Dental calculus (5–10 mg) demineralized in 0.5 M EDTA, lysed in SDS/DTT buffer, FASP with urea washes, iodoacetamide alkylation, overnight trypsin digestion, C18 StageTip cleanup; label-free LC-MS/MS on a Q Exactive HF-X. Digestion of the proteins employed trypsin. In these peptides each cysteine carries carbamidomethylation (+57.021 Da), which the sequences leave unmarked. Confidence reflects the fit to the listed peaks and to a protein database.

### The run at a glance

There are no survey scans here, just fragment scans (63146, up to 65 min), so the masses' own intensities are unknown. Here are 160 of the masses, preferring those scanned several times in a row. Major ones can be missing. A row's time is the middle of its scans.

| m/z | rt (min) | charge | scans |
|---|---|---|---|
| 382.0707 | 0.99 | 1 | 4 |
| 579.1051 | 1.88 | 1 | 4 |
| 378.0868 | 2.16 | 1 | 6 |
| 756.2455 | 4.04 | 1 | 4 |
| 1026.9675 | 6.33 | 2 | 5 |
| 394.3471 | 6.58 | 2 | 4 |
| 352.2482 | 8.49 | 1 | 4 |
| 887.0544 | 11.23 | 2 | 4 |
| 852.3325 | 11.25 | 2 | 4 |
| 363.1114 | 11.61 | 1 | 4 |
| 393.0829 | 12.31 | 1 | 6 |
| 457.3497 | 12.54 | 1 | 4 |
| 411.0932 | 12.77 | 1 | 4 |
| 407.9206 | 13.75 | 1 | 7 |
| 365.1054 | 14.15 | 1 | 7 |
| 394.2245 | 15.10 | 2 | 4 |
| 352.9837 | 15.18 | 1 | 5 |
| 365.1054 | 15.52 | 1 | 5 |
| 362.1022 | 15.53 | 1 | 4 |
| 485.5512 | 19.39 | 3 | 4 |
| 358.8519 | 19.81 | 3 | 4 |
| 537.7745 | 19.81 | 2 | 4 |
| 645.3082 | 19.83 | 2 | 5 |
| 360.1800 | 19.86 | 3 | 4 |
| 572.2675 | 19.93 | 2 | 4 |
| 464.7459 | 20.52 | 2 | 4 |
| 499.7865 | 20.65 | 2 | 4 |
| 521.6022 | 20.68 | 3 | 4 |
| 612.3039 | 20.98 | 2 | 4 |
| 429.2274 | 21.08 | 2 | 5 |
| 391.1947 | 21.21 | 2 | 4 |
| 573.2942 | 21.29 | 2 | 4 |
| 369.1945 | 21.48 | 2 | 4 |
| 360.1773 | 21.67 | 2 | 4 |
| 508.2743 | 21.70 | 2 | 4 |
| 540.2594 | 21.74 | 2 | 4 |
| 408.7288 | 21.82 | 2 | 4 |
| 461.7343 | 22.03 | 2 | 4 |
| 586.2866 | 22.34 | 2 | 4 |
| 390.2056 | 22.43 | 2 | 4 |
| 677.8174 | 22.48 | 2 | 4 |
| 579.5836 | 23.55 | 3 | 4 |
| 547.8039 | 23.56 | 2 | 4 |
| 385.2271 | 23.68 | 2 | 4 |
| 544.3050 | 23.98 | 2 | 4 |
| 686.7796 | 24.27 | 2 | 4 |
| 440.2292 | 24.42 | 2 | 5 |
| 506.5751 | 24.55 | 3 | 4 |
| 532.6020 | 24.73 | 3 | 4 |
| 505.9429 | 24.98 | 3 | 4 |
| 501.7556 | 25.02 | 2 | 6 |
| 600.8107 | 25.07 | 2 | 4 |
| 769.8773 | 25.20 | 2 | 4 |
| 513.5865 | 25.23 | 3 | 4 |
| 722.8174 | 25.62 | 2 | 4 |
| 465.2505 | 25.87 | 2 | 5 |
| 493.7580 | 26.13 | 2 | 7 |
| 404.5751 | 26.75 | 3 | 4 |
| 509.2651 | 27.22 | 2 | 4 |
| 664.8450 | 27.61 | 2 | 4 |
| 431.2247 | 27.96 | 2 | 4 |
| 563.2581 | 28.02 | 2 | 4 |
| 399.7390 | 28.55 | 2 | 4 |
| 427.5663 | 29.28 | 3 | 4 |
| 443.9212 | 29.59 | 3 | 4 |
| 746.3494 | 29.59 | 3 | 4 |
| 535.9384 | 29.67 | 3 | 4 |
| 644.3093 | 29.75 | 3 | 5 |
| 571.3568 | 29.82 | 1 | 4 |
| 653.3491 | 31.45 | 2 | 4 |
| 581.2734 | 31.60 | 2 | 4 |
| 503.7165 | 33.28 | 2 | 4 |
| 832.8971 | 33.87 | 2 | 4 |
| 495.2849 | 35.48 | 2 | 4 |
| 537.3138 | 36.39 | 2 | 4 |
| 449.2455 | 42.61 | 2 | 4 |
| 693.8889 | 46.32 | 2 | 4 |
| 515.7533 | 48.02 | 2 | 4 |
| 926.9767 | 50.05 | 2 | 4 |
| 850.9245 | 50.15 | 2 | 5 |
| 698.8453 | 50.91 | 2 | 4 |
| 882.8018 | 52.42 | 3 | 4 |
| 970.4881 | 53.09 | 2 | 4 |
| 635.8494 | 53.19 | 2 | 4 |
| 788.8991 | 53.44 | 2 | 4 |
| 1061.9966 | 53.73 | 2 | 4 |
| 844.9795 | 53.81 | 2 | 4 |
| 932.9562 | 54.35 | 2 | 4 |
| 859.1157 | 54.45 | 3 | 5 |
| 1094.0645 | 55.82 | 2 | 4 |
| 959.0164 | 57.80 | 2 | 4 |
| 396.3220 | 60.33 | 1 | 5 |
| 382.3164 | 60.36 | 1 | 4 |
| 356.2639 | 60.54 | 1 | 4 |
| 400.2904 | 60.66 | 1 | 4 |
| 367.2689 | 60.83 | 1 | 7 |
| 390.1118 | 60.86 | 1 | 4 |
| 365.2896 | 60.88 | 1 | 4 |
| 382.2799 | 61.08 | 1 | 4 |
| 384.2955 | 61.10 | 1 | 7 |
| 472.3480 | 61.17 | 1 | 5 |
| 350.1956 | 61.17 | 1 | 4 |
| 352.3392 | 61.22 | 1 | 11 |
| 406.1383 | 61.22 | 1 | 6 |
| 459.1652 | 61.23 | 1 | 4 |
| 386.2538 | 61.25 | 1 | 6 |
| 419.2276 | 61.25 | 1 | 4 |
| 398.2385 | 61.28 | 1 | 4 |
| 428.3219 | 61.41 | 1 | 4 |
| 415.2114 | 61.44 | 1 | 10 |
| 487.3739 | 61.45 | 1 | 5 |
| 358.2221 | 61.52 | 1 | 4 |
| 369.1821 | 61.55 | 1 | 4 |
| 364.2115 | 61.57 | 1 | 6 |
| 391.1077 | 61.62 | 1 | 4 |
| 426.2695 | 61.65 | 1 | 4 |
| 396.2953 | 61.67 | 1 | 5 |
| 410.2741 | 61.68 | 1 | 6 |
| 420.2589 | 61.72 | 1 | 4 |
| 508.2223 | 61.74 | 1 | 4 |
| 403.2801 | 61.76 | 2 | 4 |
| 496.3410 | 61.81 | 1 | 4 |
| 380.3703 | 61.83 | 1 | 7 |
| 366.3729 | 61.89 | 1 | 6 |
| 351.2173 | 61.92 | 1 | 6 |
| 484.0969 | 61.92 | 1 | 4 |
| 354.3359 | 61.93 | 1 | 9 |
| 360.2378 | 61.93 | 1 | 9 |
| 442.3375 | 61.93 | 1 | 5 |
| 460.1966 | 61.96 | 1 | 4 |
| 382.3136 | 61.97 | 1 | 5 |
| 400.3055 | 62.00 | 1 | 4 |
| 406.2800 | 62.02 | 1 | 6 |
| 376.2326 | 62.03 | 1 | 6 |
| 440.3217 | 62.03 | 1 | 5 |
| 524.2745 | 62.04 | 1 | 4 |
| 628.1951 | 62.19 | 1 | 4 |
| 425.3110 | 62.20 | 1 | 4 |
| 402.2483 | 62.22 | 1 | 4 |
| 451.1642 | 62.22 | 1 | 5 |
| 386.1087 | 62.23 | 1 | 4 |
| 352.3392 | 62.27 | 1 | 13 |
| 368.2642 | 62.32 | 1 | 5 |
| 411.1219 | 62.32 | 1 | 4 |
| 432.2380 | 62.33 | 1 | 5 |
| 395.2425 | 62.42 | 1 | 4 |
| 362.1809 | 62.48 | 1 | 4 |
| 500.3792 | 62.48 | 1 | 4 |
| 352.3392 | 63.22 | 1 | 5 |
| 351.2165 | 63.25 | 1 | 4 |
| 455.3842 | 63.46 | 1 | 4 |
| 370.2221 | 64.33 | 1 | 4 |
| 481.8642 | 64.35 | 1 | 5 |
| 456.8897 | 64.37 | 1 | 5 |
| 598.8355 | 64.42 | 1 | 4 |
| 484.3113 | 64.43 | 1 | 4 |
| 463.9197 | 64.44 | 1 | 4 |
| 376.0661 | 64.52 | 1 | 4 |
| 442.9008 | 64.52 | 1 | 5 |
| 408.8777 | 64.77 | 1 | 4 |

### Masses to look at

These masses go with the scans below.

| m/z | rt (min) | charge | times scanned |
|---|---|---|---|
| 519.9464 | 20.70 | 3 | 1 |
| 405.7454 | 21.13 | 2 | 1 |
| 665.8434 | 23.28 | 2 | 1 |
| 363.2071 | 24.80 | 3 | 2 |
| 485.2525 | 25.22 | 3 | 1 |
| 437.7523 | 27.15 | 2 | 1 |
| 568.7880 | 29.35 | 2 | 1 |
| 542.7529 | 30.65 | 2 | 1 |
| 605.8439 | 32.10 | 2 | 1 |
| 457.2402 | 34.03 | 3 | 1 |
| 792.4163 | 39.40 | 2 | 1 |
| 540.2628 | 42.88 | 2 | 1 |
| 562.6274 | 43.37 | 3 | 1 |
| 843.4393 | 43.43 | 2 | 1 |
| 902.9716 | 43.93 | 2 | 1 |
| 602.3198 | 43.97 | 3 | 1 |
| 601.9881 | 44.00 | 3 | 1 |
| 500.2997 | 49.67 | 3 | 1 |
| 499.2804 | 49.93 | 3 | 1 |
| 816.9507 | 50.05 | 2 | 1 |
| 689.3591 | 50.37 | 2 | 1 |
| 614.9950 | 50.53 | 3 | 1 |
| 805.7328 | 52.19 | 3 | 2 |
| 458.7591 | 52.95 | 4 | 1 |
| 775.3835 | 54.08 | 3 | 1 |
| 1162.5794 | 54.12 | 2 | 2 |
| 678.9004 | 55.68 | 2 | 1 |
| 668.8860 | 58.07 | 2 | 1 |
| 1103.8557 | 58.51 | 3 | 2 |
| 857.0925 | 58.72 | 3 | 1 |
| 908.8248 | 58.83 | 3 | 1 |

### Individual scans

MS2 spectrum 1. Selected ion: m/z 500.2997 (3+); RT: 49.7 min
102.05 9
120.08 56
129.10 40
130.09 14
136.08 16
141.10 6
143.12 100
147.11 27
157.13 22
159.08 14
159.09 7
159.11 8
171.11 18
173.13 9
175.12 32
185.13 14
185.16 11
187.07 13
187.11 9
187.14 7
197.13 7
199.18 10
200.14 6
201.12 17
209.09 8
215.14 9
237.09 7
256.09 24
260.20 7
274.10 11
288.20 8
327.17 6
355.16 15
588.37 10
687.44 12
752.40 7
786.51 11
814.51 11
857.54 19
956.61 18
Assignments: {"147.11": "y1+", "588.37": "y5+", "687.44": "y6+", "786.51": "y7+", "857.54": "y8+", "956.61": "y9+", "171.11": "b2+", "129.10": "y1-H2O+", "130.09": "y1-NH3+", "143.12": "a2+", "256.09": "internal DAS-H2O", "274.10": "internal DAS", "102.05": "imm E"}
Interpretation: GIDASVVAVVAELKK 0.98

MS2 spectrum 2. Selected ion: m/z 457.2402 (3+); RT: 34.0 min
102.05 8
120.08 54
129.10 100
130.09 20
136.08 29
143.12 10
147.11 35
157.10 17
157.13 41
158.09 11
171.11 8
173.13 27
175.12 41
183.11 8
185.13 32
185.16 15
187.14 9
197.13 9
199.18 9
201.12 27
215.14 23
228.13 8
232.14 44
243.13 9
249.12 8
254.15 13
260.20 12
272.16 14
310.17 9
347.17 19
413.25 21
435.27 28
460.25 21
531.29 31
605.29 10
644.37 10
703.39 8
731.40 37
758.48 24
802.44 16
Assignments: {"175.12": "y1+", "158.09": "y1-NH3+", "102.05": "imm E"}
Interpretation: KSHESNPMLGLR via the M+1 peak 0.60; or something unlisted 0.40

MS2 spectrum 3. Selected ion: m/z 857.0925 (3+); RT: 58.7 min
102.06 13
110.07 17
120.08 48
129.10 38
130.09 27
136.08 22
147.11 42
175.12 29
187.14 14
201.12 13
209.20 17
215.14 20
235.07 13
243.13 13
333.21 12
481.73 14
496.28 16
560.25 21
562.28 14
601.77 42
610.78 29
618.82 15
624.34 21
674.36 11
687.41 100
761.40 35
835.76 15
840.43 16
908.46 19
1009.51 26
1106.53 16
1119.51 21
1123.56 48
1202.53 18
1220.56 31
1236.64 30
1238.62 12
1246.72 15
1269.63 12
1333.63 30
Assignments: {"147.11": "y1+", "333.21": "y3+", "496.28": "y4+", "624.34": "y5+", "761.40": "y6+", "908.46": "y7+", "1009.51": "y8+", "1123.56": "y9+", "562.28": "y9++", "1236.64": "y10+", "618.82": "y10++", "235.07": "b2+", "1119.51": "b9+", "560.25": "b9++", "1220.56": "b10+", "610.78": "b10++", "1333.63": "b11+", "129.10": "y1-H2O+", "130.09": "y1-NH3+", "1106.53": "y9-NH3+", "1202.53": "b10-H2O+", "601.77": "b10-H2O++", "1269.63": "b11-CH4SO+", "835.76": "p-CH4SO+++", "187.14": "internal TI-CO", "215.14": "internal TI", "243.13": "internal Q[+0.9840]L", "102.06": "imm E", "110.07": "imm H", "120.08": "imm F", "136.08": "imm Y"}
Interpretation: M[+15.9949]SQ[+0.9840]LERN[+0.9840]IETIINTFHQYSVK 0.90

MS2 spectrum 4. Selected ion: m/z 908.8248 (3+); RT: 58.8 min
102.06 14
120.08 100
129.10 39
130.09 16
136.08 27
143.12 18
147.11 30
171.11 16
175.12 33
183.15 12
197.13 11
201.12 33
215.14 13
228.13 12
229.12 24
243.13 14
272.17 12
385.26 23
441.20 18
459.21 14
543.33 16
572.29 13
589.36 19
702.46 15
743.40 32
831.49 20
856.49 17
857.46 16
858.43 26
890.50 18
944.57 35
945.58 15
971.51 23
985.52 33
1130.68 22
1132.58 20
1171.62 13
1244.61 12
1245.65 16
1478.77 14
Assignments: {"147.11": "y1+", "589.36": "y5+", "831.49": "y7+", "944.57": "y8+", "1130.68": "y10+", "1478.77": "y13+", "171.11": "b2+", "743.40": "b7+", "856.49": "b8+", "985.52": "b9+", "1132.58": "b10+", "1245.65": "b11+", "129.10": "y1-H2O+", "130.09": "y1-NH3+", "143.12": "a2+", "201.12": "internal IS", "215.14": "internal IE-CO", "229.12": "internal EV", "243.13": "internal IE", "459.21": "internal ELSE", "102.06": "imm E", "120.08": "imm F"}
Interpretation: AVSKEEVIEFISNM[+15.9949]SVLELSELIK via the M+1 peak 0.90

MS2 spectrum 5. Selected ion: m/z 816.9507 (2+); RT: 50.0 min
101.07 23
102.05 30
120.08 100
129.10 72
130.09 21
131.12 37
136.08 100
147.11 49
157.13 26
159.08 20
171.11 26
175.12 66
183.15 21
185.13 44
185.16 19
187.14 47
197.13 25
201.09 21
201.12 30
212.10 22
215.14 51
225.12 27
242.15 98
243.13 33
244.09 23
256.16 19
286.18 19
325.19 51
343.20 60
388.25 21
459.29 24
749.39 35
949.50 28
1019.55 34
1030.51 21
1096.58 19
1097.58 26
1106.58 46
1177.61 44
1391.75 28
Assignments: {"147.11": "y1+", "388.25": "y4+", "459.29": "y5+", "1019.55": "y10+", "1106.58": "y11+", "1177.61": "y12+", "1391.75": "y14+", "242.15": "b2+", "343.20": "b3+", "129.10": "y1-H2O+", "130.09": "y1-NH3+", "225.12": "b2-NH3+", "325.19": "b3-H2O+", "256.16": "internal IAA", "286.18": "internal TLA", "101.07": "imm Q", "120.08": "imm F"}
Interpretation: IQTLASN[+0.9840]AFNIAAAVK 0.60; or IQTLASNAFN[+0.9840]IAAAVK 0.35
Too few site-determining ions to place the modification firmly.

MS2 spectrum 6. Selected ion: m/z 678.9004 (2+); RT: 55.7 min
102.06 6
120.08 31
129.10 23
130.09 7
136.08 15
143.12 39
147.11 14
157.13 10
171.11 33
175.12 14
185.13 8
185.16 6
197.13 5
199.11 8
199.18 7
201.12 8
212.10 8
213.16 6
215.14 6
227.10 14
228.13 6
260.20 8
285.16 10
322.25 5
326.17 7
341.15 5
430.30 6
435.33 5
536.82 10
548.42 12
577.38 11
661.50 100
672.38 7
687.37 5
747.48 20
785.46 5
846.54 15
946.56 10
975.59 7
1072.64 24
Assignments: {"147.11": "y1+", "260.20": "y2+", "430.30": "y4+", "577.38": "y5+", "747.48": "y7+", "846.54": "y8+", "975.59": "y9+", "1072.64": "y10+", "536.82": "y10++", "171.11": "b2+", "285.16": "b3+", "129.10": "y1-H2O+", "130.09": "y1-NH3+", "143.12": "a2+", "199.11": "internal PE-CO", "212.10": "internal NP", "227.10": "internal PE", "326.17": "internal PEV", "341.15": "internal NPE", "102.06": "imm E", "120.08": "imm F"}
Interpretation: AVNPEVGIFGILK 0.99

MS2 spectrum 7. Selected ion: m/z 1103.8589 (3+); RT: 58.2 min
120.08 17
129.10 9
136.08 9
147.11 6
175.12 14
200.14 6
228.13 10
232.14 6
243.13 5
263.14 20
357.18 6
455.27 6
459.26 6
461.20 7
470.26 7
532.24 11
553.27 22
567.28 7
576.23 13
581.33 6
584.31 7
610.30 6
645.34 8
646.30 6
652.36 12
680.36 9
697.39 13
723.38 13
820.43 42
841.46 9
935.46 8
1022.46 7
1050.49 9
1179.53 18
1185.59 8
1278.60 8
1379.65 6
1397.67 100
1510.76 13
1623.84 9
Assignments: {"175.12": "y1+", "232.14": "y2+", "553.27": "y5+", "723.38": "y7+", "820.43": "y8+", "935.46": "y9+", "1050.49": "y10+", "1179.53": "y11+", "1278.60": "y12+", "1379.65": "y13+", "646.30": "b6-H2O+", "1022.46": "b10-H2O+", "228.13": "internal AVG", "461.20": "internal PSFE", "576.23": "internal PSFED", "120.08": "imm F", "136.08": "imm Y"}
Interpretation: GATFTWYGGVLIPSFEDSTVEDDPAVGTYGR via the M+2 peak 0.90

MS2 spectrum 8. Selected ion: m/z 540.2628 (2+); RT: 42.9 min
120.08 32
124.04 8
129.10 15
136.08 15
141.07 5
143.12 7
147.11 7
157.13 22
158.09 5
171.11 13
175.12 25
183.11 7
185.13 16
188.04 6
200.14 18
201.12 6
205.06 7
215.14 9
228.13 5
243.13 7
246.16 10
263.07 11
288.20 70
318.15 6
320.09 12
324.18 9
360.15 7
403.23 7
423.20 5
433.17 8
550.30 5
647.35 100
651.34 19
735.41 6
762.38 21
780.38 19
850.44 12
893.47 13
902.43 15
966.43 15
Assignments: {"175.12": "y1+", "288.20": "y2+", "403.23": "y3+", "550.30": "y4+", "647.35": "y5+", "324.18": "y5++", "762.38": "y6+", "966.43": "y8+", "171.11": "b2+", "318.15": "b3+", "433.17": "b4+", "158.09": "y1-NH3+", "902.43": "y8-CH4SO+", "143.12": "a2+", "205.06": "internal GM[+15.9949]", "263.07": "internal M[+15.9949]D", "320.09": "internal GM[+15.9949]D", "360.15": "internal DPF", "120.08": "imm F"}
Interpretation: LGM[+15.9949]DPFDLR 0.99

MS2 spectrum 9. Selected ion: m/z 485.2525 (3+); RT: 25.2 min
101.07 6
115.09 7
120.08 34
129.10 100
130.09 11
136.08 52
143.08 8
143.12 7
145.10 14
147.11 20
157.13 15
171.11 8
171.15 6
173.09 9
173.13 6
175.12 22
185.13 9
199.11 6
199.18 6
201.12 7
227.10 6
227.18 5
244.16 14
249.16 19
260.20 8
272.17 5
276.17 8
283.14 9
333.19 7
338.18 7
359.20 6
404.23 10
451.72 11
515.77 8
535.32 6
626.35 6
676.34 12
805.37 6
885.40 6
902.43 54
Assignments: {"175.12": "y1+", "276.17": "y2+", "333.19": "y3+", "404.23": "y4+", "676.34": "y7+", "805.37": "y8+", "902.43": "y9+", "451.72": "y9++", "515.77": "y10++", "885.40": "y9-NH3+", "249.16": "a2+", "199.11": "internal PE-CO", "227.10": "internal PE", "101.07": "imm Q", "120.08": "imm F", "136.08": "imm Y"}
Interpretation: IYFKPESGQAGTR 0.99

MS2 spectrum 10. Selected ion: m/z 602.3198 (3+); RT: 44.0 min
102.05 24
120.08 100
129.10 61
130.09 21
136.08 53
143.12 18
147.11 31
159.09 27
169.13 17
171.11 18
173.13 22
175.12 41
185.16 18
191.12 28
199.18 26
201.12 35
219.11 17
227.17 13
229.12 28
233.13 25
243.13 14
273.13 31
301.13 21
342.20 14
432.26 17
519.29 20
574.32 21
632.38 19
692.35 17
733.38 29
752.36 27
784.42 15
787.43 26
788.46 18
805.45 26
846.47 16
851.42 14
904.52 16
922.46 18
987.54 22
Assignments: {"147.11": "y1+", "432.26": "y3+", "733.38": "y6+", "846.47": "y7+", "129.10": "y1-H2O+", "130.09": "y1-NH3+", "233.13": "a2+", "102.05": "imm E"}
Interpretation: M[+15.9949]IDIIVEQLSVDREK via the M+1 peak 0.50; or M[+15.9949]IDIIVEQ[+0.9840]LSVDREK 0.10; or something unlisted 0.40
Deamidation and a 13C precursor both add about 1 Da.

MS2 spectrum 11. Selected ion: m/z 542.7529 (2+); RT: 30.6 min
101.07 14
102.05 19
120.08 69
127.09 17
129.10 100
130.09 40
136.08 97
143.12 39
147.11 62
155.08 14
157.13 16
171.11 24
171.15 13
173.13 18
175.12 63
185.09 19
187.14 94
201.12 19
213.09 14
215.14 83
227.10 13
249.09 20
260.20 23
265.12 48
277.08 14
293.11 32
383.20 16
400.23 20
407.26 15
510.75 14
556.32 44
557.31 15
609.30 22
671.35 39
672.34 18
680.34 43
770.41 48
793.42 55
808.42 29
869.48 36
Assignments: {"147.11": "y1+", "260.20": "y2+", "407.26": "y3+", "808.42": "y7+", "277.08": "b2+", "129.10": "y1-H2O+", "130.09": "y1-NH3+", "213.09": "b2-CH4SO+", "249.09": "a2+", "510.75": "p-CH4SO++", "102.05": "imm E", "120.08": "imm F"}
Interpretation: M[+15.9949]ETNADFLK 0.80; or something unlisted 0.20

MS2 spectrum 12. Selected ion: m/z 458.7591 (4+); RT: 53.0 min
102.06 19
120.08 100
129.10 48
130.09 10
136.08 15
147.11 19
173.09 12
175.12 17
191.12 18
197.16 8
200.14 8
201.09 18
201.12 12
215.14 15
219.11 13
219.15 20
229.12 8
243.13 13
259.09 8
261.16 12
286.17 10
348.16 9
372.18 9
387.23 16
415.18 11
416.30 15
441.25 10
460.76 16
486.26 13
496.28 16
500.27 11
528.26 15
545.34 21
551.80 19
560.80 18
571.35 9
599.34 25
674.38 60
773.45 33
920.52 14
Assignments: {"147.11": "y1+", "416.30": "y3+", "545.34": "y4+", "674.38": "y5+", "773.45": "y6+", "387.23": "y6++", "920.52": "y7+", "460.76": "y7++", "496.28": "y8++", "560.80": "y9++", "486.26": "b4+", "599.34": "b5+", "129.10": "y1-H2O+", "130.09": "y1-NH3+", "200.14": "y3-NH3++", "551.80": "y9-H2O++", "571.35": "a5+", "173.09": "internal EA-CO", "191.12": "internal AF-CO", "201.09": "internal EA", "201.12": "internal VQ[+0.9840]-CO", "215.14": "internal EI-CO", "219.11": "internal AF", "229.12": "internal VQ[+0.9840]", "243.13": "internal EI", "259.09": "internal EE", "348.16": "internal EAF", "500.27": "internal KEEI", "102.06": "imm E", "120.08": "imm F"}
Interpretation: VKEEIIEAFVQ[+0.9840]ELRK 0.99

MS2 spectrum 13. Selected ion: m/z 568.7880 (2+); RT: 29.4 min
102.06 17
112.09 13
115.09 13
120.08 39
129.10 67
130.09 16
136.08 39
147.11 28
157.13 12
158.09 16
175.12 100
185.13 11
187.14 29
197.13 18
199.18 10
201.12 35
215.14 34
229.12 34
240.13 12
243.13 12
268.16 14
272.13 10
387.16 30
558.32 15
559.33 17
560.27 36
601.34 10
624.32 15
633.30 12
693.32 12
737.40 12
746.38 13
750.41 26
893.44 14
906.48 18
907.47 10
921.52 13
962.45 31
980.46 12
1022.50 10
Assignments: {"175.12": "y1+", "750.41": "y6+", "980.46": "y8+", "272.13": "b2+", "387.16": "b3+", "633.30": "b5+", "746.38": "b6+", "962.45": "b8+", "158.09": "y1-NH3+", "560.27": "p-NH3++", "112.09": "imm R-NH3", "120.08": "imm F"}
Interpretation: RDDFVITDR 0.99

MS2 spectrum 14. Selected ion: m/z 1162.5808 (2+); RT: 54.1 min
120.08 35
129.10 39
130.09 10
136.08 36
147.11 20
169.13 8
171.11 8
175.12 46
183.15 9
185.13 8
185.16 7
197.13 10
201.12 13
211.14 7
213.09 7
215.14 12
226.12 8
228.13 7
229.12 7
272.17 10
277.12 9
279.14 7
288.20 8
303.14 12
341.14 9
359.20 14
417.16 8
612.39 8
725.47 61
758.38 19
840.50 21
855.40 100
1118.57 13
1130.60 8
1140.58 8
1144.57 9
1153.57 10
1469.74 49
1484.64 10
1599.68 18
Assignments: {"175.12": "y1+", "288.20": "y2+", "612.39": "y6+", "725.47": "y7+", "840.50": "y8+", "1118.57": "y10+", "1469.74": "y13+", "855.40": "b7+", "1484.64": "b12+", "1599.68": "b13+", "303.14": "b2-NH3+", "1153.57": "p-H2O++", "169.13": "internal PV-CO", "171.11": "internal VA", "183.15": "internal LP-CO", "197.13": "internal PV", "201.12": "internal VT", "211.14": "internal LP", "228.13": "internal VAG", "229.12": "internal DL", "120.08": "imm F", "136.08": "imm Y"}
Interpretation: YRVTYGN[+0.9840]GFFYDDLPVAGLR 0.90

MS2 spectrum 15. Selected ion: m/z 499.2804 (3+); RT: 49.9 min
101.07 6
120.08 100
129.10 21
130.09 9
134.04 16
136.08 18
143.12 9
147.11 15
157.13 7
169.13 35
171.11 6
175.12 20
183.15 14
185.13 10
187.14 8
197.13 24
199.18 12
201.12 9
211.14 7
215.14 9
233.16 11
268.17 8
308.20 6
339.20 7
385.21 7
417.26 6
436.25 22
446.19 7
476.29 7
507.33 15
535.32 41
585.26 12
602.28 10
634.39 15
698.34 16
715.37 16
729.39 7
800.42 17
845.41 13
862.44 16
Assignments: {"134.04": "y1+", "446.19": "y4+", "602.28": "y5+", "715.37": "y6+", "862.44": "y7+", "197.13": "b2+", "535.32": "b6+", "634.39": "b7+", "585.26": "y5-NH3+", "698.34": "y6-NH3+", "845.41": "y7-NH3+", "169.13": "a2+", "507.33": "a6+", "143.12": "internal LG-CO", "171.11": "internal LG", "183.15": "internal PL-CO", "211.14": "internal PL", "268.17": "internal PLG", "308.20": "internal PPL", "339.20": "internal PLGA", "417.26": "internal FLR", "436.25": "internal PPLGA", "101.07": "imm Q", "120.08": "imm F"}
Interpretation: VPPLGAVFLRPSQN[+0.9840] 0.80; or VPPLGAVFLRPSQ[+0.9840]N 0.15
Too few site-determining ions to place the modification firmly.

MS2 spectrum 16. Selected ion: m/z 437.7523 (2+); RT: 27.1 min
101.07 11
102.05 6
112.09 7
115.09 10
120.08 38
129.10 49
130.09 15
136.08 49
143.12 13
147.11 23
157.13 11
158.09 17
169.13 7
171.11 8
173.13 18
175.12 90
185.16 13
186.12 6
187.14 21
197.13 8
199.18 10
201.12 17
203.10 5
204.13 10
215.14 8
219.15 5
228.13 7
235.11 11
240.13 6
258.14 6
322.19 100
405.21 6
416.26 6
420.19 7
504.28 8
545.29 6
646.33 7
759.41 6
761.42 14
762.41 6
Assignments: {"147.11": "y1+", "761.42": "y7+", "215.14": "b2+", "129.10": "y1-H2O+", "130.09": "y1-NH3+", "197.13": "b2-H2O+", "187.14": "a2+", "102.05": "imm E"}
Interpretation: LTVN[+0.9840]EAVK 0.45; or LGSLDIEK 0.25; or something unlisted 0.30
Different peptides fit this precursor.

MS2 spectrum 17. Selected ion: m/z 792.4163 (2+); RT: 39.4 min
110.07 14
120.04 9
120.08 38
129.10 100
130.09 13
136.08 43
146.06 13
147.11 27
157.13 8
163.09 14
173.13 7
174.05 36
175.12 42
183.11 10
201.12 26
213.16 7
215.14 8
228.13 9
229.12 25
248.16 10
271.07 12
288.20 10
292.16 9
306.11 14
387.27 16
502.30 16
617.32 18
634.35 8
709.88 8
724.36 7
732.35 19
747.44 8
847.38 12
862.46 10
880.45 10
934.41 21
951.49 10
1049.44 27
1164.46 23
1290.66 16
Assignments: {"175.12": "y1+", "634.35": "y6+", "747.44": "y7+", "862.46": "y8+", "617.32": "y11++", "1290.66": "y12+", "709.88": "y13++", "292.16": "b2+", "136.08": "imm Y"}
Interpretation: YKGEEIDLTSITGR via the M+2 peak 0.99

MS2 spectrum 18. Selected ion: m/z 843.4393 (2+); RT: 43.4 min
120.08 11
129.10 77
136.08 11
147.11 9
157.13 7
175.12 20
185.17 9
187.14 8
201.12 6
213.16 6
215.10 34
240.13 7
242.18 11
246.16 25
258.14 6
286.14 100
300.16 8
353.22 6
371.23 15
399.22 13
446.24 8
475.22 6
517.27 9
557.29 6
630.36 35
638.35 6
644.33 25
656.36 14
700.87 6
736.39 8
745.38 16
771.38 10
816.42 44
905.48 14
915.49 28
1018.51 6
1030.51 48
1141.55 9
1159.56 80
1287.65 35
Assignments: {"175.12": "y1+", "246.16": "y2+", "446.24": "y4+", "517.27": "y5+", "630.36": "y6+", "745.38": "y7+", "816.42": "y8+", "915.49": "y9+", "1030.51": "y10+", "1159.56": "y11+", "1287.65": "y12+", "644.33": "y12++", "700.87": "y13++", "736.39": "y14++", "215.10": "b2+", "286.14": "b3+", "399.22": "b4+", "656.36": "b6+", "771.38": "b7+", "1141.55": "y11-H2O+", "638.35": "b6-H2O+", "258.14": "a3+", "371.23": "a4+", "242.18": "internal LK", "300.16": "internal DAL"}
Interpretation: VDALKEDVADLAAEAR 0.99

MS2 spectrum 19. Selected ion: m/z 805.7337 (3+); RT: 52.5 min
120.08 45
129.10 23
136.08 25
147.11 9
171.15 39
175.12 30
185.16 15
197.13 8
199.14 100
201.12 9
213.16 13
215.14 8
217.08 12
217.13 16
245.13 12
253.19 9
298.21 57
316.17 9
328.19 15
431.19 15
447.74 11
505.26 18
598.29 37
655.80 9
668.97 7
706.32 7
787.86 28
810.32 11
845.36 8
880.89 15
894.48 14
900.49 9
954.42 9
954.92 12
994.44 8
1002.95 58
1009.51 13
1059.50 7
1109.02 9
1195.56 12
Assignments: {"175.12": "y1+", "894.48": "y7+", "447.74": "y7++", "1009.51": "y8+", "505.26": "y8++", "1195.56": "y10+", "598.29": "y10++", "655.80": "y11++", "787.86": "y13++", "845.36": "y14++", "880.89": "y15++", "954.42": "y16++", "1002.95": "y17++", "1059.50": "y18++", "1109.02": "y19++", "199.14": "b2+", "298.21": "b3+", "994.44": "y17-NH3++", "171.15": "a2+", "185.16": "internal VL-CO", "213.16": "internal VL", "217.08": "internal TD", "217.13": "internal PF-CO", "245.13": "internal PF", "316.17": "internal PFA", "431.19": "internal PFAD", "120.08": "imm F", "136.08": "imm Y", "954.92": "y16++ M+1"}
Interpretation: VVVLPFADYTDADDIESAYRR 0.99

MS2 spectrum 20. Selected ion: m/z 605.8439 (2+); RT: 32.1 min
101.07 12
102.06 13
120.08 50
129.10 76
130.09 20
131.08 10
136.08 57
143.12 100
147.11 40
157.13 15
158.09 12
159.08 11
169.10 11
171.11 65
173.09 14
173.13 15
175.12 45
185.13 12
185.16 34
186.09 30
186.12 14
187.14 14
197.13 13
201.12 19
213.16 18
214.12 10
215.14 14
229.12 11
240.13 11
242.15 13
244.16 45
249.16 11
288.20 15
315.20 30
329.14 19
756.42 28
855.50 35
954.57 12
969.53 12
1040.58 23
Assignments: {"147.11": "y1+", "244.16": "y2+", "315.20": "y3+", "756.42": "y7+", "855.50": "y8+", "969.53": "y9+", "1040.58": "y10+", "171.11": "b2+", "242.15": "b3+", "129.10": "y1-H2O+", "130.09": "y1-NH3+", "143.12": "a2+", "157.13": "internal IA-CO", "158.09": "internal AN-CO", "169.10": "internal AP", "185.13": "internal IA", "185.16": "internal VI-CO", "186.09": "internal AN", "186.12": "internal NV-CO", "213.16": "internal VI", "214.12": "internal NV", "329.14": "internal VND"}
Interpretation: AVANVNDVIAPK 0.99

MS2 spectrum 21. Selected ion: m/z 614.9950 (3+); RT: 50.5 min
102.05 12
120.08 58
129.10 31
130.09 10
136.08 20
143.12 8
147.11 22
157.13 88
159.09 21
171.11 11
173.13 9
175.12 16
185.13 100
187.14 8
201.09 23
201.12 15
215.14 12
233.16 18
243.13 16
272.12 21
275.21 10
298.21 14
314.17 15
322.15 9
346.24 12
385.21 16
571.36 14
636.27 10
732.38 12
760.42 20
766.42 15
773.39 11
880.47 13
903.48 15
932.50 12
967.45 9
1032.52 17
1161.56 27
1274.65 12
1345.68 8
Assignments: {"147.11": "y1+", "1274.65": "y12+", "1345.68": "y13+", "201.09": "b2+", "272.12": "b3+", "385.21": "b4+", "129.10": "y1-H2O+", "130.09": "y1-NH3+", "102.05": "imm E"}
Interpretation: AEAILAVSDGAANDELRK 0.80; or something unlisted 0.20

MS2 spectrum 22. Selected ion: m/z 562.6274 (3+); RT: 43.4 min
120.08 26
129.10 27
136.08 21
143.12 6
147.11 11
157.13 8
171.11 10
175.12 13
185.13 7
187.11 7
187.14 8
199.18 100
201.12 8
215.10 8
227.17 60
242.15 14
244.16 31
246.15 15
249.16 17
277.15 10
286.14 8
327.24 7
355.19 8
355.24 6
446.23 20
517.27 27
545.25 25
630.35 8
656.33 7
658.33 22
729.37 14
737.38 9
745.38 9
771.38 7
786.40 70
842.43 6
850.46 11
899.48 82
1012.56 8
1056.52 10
The same neutral mass as scan 18, in a different charge state and at about the same time. Recurring here: that scan's b3+, b7+, y1+, y2+, y4+, y5+, y6+ and y7+.
Assignments: {"175.12": "y1+", "246.15": "y2+", "446.23": "y4+", "517.27": "y5+", "630.35": "y6+", "745.38": "y7+", "215.10": "b2+", "286.14": "b3+", "771.38": "b7+", "1056.52": "b10+", "187.11": "a2+"}
Interpretation: VDALKEDVADLAAEAR 0.99

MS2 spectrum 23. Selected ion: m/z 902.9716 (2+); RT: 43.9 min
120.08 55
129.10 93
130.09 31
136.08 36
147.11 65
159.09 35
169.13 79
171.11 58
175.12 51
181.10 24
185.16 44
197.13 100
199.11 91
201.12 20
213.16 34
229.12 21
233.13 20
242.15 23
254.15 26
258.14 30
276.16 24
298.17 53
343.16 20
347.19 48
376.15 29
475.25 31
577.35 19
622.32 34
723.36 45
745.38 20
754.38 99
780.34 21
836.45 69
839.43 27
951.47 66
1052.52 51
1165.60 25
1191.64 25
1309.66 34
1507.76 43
Assignments: -
Interpretation: none found

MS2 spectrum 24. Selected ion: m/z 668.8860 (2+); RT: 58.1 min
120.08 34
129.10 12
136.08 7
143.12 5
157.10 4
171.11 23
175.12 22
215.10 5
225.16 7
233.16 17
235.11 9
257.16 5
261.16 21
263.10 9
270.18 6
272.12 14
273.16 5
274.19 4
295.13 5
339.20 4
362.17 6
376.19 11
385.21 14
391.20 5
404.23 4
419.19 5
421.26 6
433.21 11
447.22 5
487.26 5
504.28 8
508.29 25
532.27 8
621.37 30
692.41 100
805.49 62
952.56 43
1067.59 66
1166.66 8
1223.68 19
Assignments: {"175.12": "y1+", "274.19": "y2+", "421.26": "y3+", "508.29": "y4+", "621.37": "y5+", "692.41": "y6+", "805.49": "y7+", "952.56": "y8+", "1067.59": "y9+", "1166.66": "y10+", "1223.68": "y11+", "171.11": "b2+", "270.18": "b3+", "385.21": "b4+", "532.27": "b5+", "257.16": "y2-NH3+", "404.23": "y3-NH3+", "143.12": "a2+", "504.28": "a5+", "129.10": "internal GV-CO", "157.10": "internal GV", "215.10": "internal VD", "233.16": "internal FI-CO", "235.11": "internal SF", "261.16": "internal FI", "263.10": "internal DF", "272.12": "internal GVD", "362.17": "internal VDF", "376.19": "internal DFI", "419.19": "internal GVDF", "447.22": "internal DFIA", "120.08": "imm F"}
Interpretation: LGVDFIALSFVR 0.99

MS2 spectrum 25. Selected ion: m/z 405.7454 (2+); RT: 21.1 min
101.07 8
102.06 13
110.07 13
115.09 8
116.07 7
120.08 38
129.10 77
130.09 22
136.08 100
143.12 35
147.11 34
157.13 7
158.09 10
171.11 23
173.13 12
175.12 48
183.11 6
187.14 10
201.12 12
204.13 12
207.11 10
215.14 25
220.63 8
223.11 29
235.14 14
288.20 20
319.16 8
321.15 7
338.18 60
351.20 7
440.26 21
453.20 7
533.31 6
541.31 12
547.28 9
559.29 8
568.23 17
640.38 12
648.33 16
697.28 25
Assignments: {"175.12": "y1+", "440.26": "y4+", "220.63": "y4++", "541.31": "y5+", "640.38": "y6+", "171.11": "b2+", "158.09": "y1-NH3+", "143.12": "a2+"}
Interpretation: VAVTPPAR 0.95

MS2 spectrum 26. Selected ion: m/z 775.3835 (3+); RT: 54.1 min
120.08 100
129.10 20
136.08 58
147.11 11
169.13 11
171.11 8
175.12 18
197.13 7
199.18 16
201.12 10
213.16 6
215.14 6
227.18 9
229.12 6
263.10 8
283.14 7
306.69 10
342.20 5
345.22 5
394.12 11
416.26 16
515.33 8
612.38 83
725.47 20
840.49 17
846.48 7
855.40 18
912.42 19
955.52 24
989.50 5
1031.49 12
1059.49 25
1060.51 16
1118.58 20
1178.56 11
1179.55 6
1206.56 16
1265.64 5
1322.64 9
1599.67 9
The same neutral mass as scan 14, at another charge and at about the same time. The peaks in common include scan 14's b7+, b13+, y1+, y6+, y7+, y8+ and y10+.
Assignments: {"175.12": "y1+", "345.22": "y3+", "416.26": "y4+", "515.33": "y5+", "612.38": "y6+", "306.69": "y6++", "725.47": "y7+", "840.49": "y8+", "955.52": "y9+", "1118.58": "y10+", "1265.64": "y11+", "855.40": "b7+", "912.42": "b8+", "1059.49": "b9+", "1206.56": "b10+", "1599.67": "b13+", "1031.49": "a9+", "1178.56": "a10+", "169.13": "internal PV-CO", "171.11": "internal VA", "197.13": "internal PV", "201.12": "internal VT", "229.12": "internal DL", "394.12": "internal YDD", "120.08": "imm F", "136.08": "imm Y"}
Interpretation: YRVTYGN[+0.9840]GFFYDDLPVAGLR 0.90

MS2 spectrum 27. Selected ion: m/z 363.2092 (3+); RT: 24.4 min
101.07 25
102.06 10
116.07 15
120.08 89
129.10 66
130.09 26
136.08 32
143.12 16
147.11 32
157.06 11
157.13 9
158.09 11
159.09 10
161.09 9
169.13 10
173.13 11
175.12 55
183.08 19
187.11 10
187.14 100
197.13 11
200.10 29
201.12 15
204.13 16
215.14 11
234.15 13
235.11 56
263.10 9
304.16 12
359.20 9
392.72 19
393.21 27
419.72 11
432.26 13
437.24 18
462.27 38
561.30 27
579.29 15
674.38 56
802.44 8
Assignments: {"175.12": "y1+", "304.16": "y2+", "432.26": "y3+", "561.30": "y4+", "674.38": "y5+", "802.44": "y6+", "437.24": "y7++", "215.14": "b2+", "158.09": "y1-NH3+", "392.72": "y6-H2O++", "393.21": "y6-NH3++", "197.13": "b2-H2O+", "187.14": "a2+", "101.07": "imm Q", "102.06": "imm E"}
Interpretation: TLAQLEKER 0.90

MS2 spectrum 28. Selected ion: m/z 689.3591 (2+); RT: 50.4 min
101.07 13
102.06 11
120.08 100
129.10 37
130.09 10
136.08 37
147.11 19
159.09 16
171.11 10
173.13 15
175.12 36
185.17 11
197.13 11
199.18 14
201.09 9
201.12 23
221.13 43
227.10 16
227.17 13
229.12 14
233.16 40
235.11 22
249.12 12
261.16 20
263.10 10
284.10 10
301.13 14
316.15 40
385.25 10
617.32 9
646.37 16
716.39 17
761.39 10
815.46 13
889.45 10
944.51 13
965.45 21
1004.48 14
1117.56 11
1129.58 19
Assignments: {"175.12": "y1+", "617.32": "y5+", "716.39": "y6+", "815.46": "y7+", "944.51": "y8+", "1129.58": "y10+", "249.12": "b2+", "221.13": "a2+", "101.07": "imm Q", "102.06": "imm E", "120.08": "imm F"}
Interpretation: TFGQEVVEELAR 0.99

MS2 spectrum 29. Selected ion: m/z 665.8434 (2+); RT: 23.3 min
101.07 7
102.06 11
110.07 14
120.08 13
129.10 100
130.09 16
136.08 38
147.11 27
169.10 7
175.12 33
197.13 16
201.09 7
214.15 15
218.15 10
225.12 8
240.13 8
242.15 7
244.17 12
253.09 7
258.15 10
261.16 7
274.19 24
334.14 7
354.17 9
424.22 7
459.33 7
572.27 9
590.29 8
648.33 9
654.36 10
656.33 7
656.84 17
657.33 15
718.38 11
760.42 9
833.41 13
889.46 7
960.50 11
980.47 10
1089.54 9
Assignments: {"147.11": "y1+", "218.15": "y2+", "459.33": "y4+", "760.42": "y7+", "889.46": "y8+", "960.50": "y9+", "1089.54": "y10+", "242.15": "b2+", "129.10": "y1-H2O+", "130.09": "y1-NH3+", "225.12": "b2-NH3+", "354.17": "b3-NH3+", "424.22": "b4-H2O+", "101.07": "a1+", "214.15": "a2+", "656.84": "p-H2O++", "657.33": "p-NH3++", "102.06": "imm E"}
Interpretation: QLEAEN[+0.9840]ADLKAK 0.90

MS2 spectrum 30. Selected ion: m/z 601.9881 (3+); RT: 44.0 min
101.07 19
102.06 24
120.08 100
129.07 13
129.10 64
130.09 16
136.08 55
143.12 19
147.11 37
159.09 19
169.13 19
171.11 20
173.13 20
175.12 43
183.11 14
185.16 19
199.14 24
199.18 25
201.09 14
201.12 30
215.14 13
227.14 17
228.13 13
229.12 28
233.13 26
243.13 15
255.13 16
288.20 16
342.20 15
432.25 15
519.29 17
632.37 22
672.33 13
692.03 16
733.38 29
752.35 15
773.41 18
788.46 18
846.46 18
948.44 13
Assignments: {"147.11": "y1+", "432.25": "y3+", "733.38": "y6+", "846.46": "y7+", "129.10": "y1-H2O+", "130.09": "y1-NH3+", "233.13": "a2+", "101.07": "imm Q", "102.06": "imm E"}
Interpretation: M[+15.9949]IDIIVEQLSVDREK 0.90

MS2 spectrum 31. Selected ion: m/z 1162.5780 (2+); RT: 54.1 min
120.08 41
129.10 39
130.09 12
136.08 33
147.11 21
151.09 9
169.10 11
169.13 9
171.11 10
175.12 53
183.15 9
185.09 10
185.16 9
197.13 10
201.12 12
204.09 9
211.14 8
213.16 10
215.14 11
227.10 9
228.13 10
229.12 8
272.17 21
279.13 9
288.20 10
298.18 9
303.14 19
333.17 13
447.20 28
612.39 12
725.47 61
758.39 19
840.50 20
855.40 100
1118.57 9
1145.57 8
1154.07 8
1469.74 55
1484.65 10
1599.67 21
Same precursor as scan 14 and at about the same time. The peaks in common include that scan's b13+, y1+, y2+, y6+, y7+, y8+, y10+ and y13+.
Assignments: {"175.12": "y1+", "288.20": "y2+", "612.39": "y6+", "725.47": "y7+", "840.50": "y8+", "1118.57": "y10+", "1469.74": "y13+", "855.40": "b7+", "1484.65": "b12+", "1599.67": "b13+", "303.14": "b2-NH3+", "1154.07": "p-NH3++", "169.13": "internal PV-CO", "171.11": "internal VA", "183.15": "internal LP-CO", "197.13": "internal PV", "201.12": "internal VT", "211.14": "internal LP", "228.13": "internal VAG", "229.12": "internal DL", "120.08": "imm F", "136.08": "imm Y"}
Interpretation: YRVTYGN[+0.9840]GFFYDDLPVAGLR 0.90

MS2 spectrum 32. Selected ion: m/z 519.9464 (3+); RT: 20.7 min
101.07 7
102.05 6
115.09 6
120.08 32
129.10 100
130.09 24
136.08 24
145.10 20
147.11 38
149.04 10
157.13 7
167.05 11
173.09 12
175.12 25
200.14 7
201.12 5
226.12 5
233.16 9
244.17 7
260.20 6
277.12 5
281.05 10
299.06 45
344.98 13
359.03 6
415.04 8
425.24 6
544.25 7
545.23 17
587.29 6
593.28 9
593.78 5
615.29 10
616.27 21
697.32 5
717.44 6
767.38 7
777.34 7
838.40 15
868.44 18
Assignments: {"147.11": "y1+", "260.20": "y2+", "717.44": "y6+", "545.23": "b5+", "616.27": "b6+", "129.10": "y1-H2O+", "130.09": "y1-NH3+", "101.07": "imm Q", "102.05": "imm E"}
Interpretation: SRGEN[+0.9840]APQKTDLLK 0.85; or something unlisted 0.15

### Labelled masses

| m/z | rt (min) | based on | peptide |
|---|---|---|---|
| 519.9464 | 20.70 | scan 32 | SRGEN[+0.9840]APQKTDLLK |
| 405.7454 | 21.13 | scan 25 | VAVTPPAR |
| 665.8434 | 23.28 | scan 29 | QLEAEN[+0.9840]ADLKAK |
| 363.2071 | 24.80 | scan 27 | TLAQLEKER |
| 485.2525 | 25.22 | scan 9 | IYFKPESGQAGTR |
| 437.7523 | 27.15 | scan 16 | LTVN[+0.9840]EAVK (only a guess) |
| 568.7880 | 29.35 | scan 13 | RDDFVITDR |
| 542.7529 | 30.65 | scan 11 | M[+15.9949]ETNADFLK (uncertain) |
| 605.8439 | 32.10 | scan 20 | AVANVNDVIAPK |
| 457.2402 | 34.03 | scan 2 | KSHESNPMLGLR via the M+1 peak (uncertain) |
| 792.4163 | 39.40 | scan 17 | YKGEEIDLTSITGR via the M+2 peak |
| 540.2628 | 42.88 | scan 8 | LGM[+15.9949]DPFDLR |
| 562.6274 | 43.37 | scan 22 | VDALKEDVADLAAEAR |
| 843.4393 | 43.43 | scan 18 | VDALKEDVADLAAEAR |
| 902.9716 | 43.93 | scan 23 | unknown |
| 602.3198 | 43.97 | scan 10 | M[+15.9949]IDIIVEQLSVDREK via the M+1 peak (uncertain) |
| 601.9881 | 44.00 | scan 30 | M[+15.9949]IDIIVEQLSVDREK |
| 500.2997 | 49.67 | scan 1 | GIDASVVAVVAELKK |
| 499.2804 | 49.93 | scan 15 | VPPLGAVFLRPSQN[+0.9840] (site uncertain) |
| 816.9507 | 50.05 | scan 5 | IQTLASN[+0.9840]AFNIAAAVK (site uncertain) |
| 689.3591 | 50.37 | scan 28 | TFGQEVVEELAR |
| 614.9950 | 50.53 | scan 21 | AEAILAVSDGAANDELRK (uncertain) |
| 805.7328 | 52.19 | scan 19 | VVVLPFADYTDADDIESAYRR |
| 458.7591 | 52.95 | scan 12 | VKEEIIEAFVQ[+0.9840]ELRK |
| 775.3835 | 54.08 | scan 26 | YRVTYGN[+0.9840]GFFYDDLPVAGLR |
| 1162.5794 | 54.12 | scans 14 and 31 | YRVTYGN[+0.9840]GFFYDDLPVAGLR |
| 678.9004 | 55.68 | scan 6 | AVNPEVGIFGILK |
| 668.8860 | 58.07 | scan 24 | LGVDFIALSFVR |
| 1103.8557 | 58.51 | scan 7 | GATFTWYGGVLIPSFEDSTVEDDPAVGTYGR via the M+2 peak |
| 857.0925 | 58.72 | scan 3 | M[+15.9949]SQ[+0.9840]LERN[+0.9840]IETIINTFHQYSVK |
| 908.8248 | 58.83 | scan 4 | AVSKEEVIEFISNM[+15.9949]SVLELSELIK via the M+1 peak |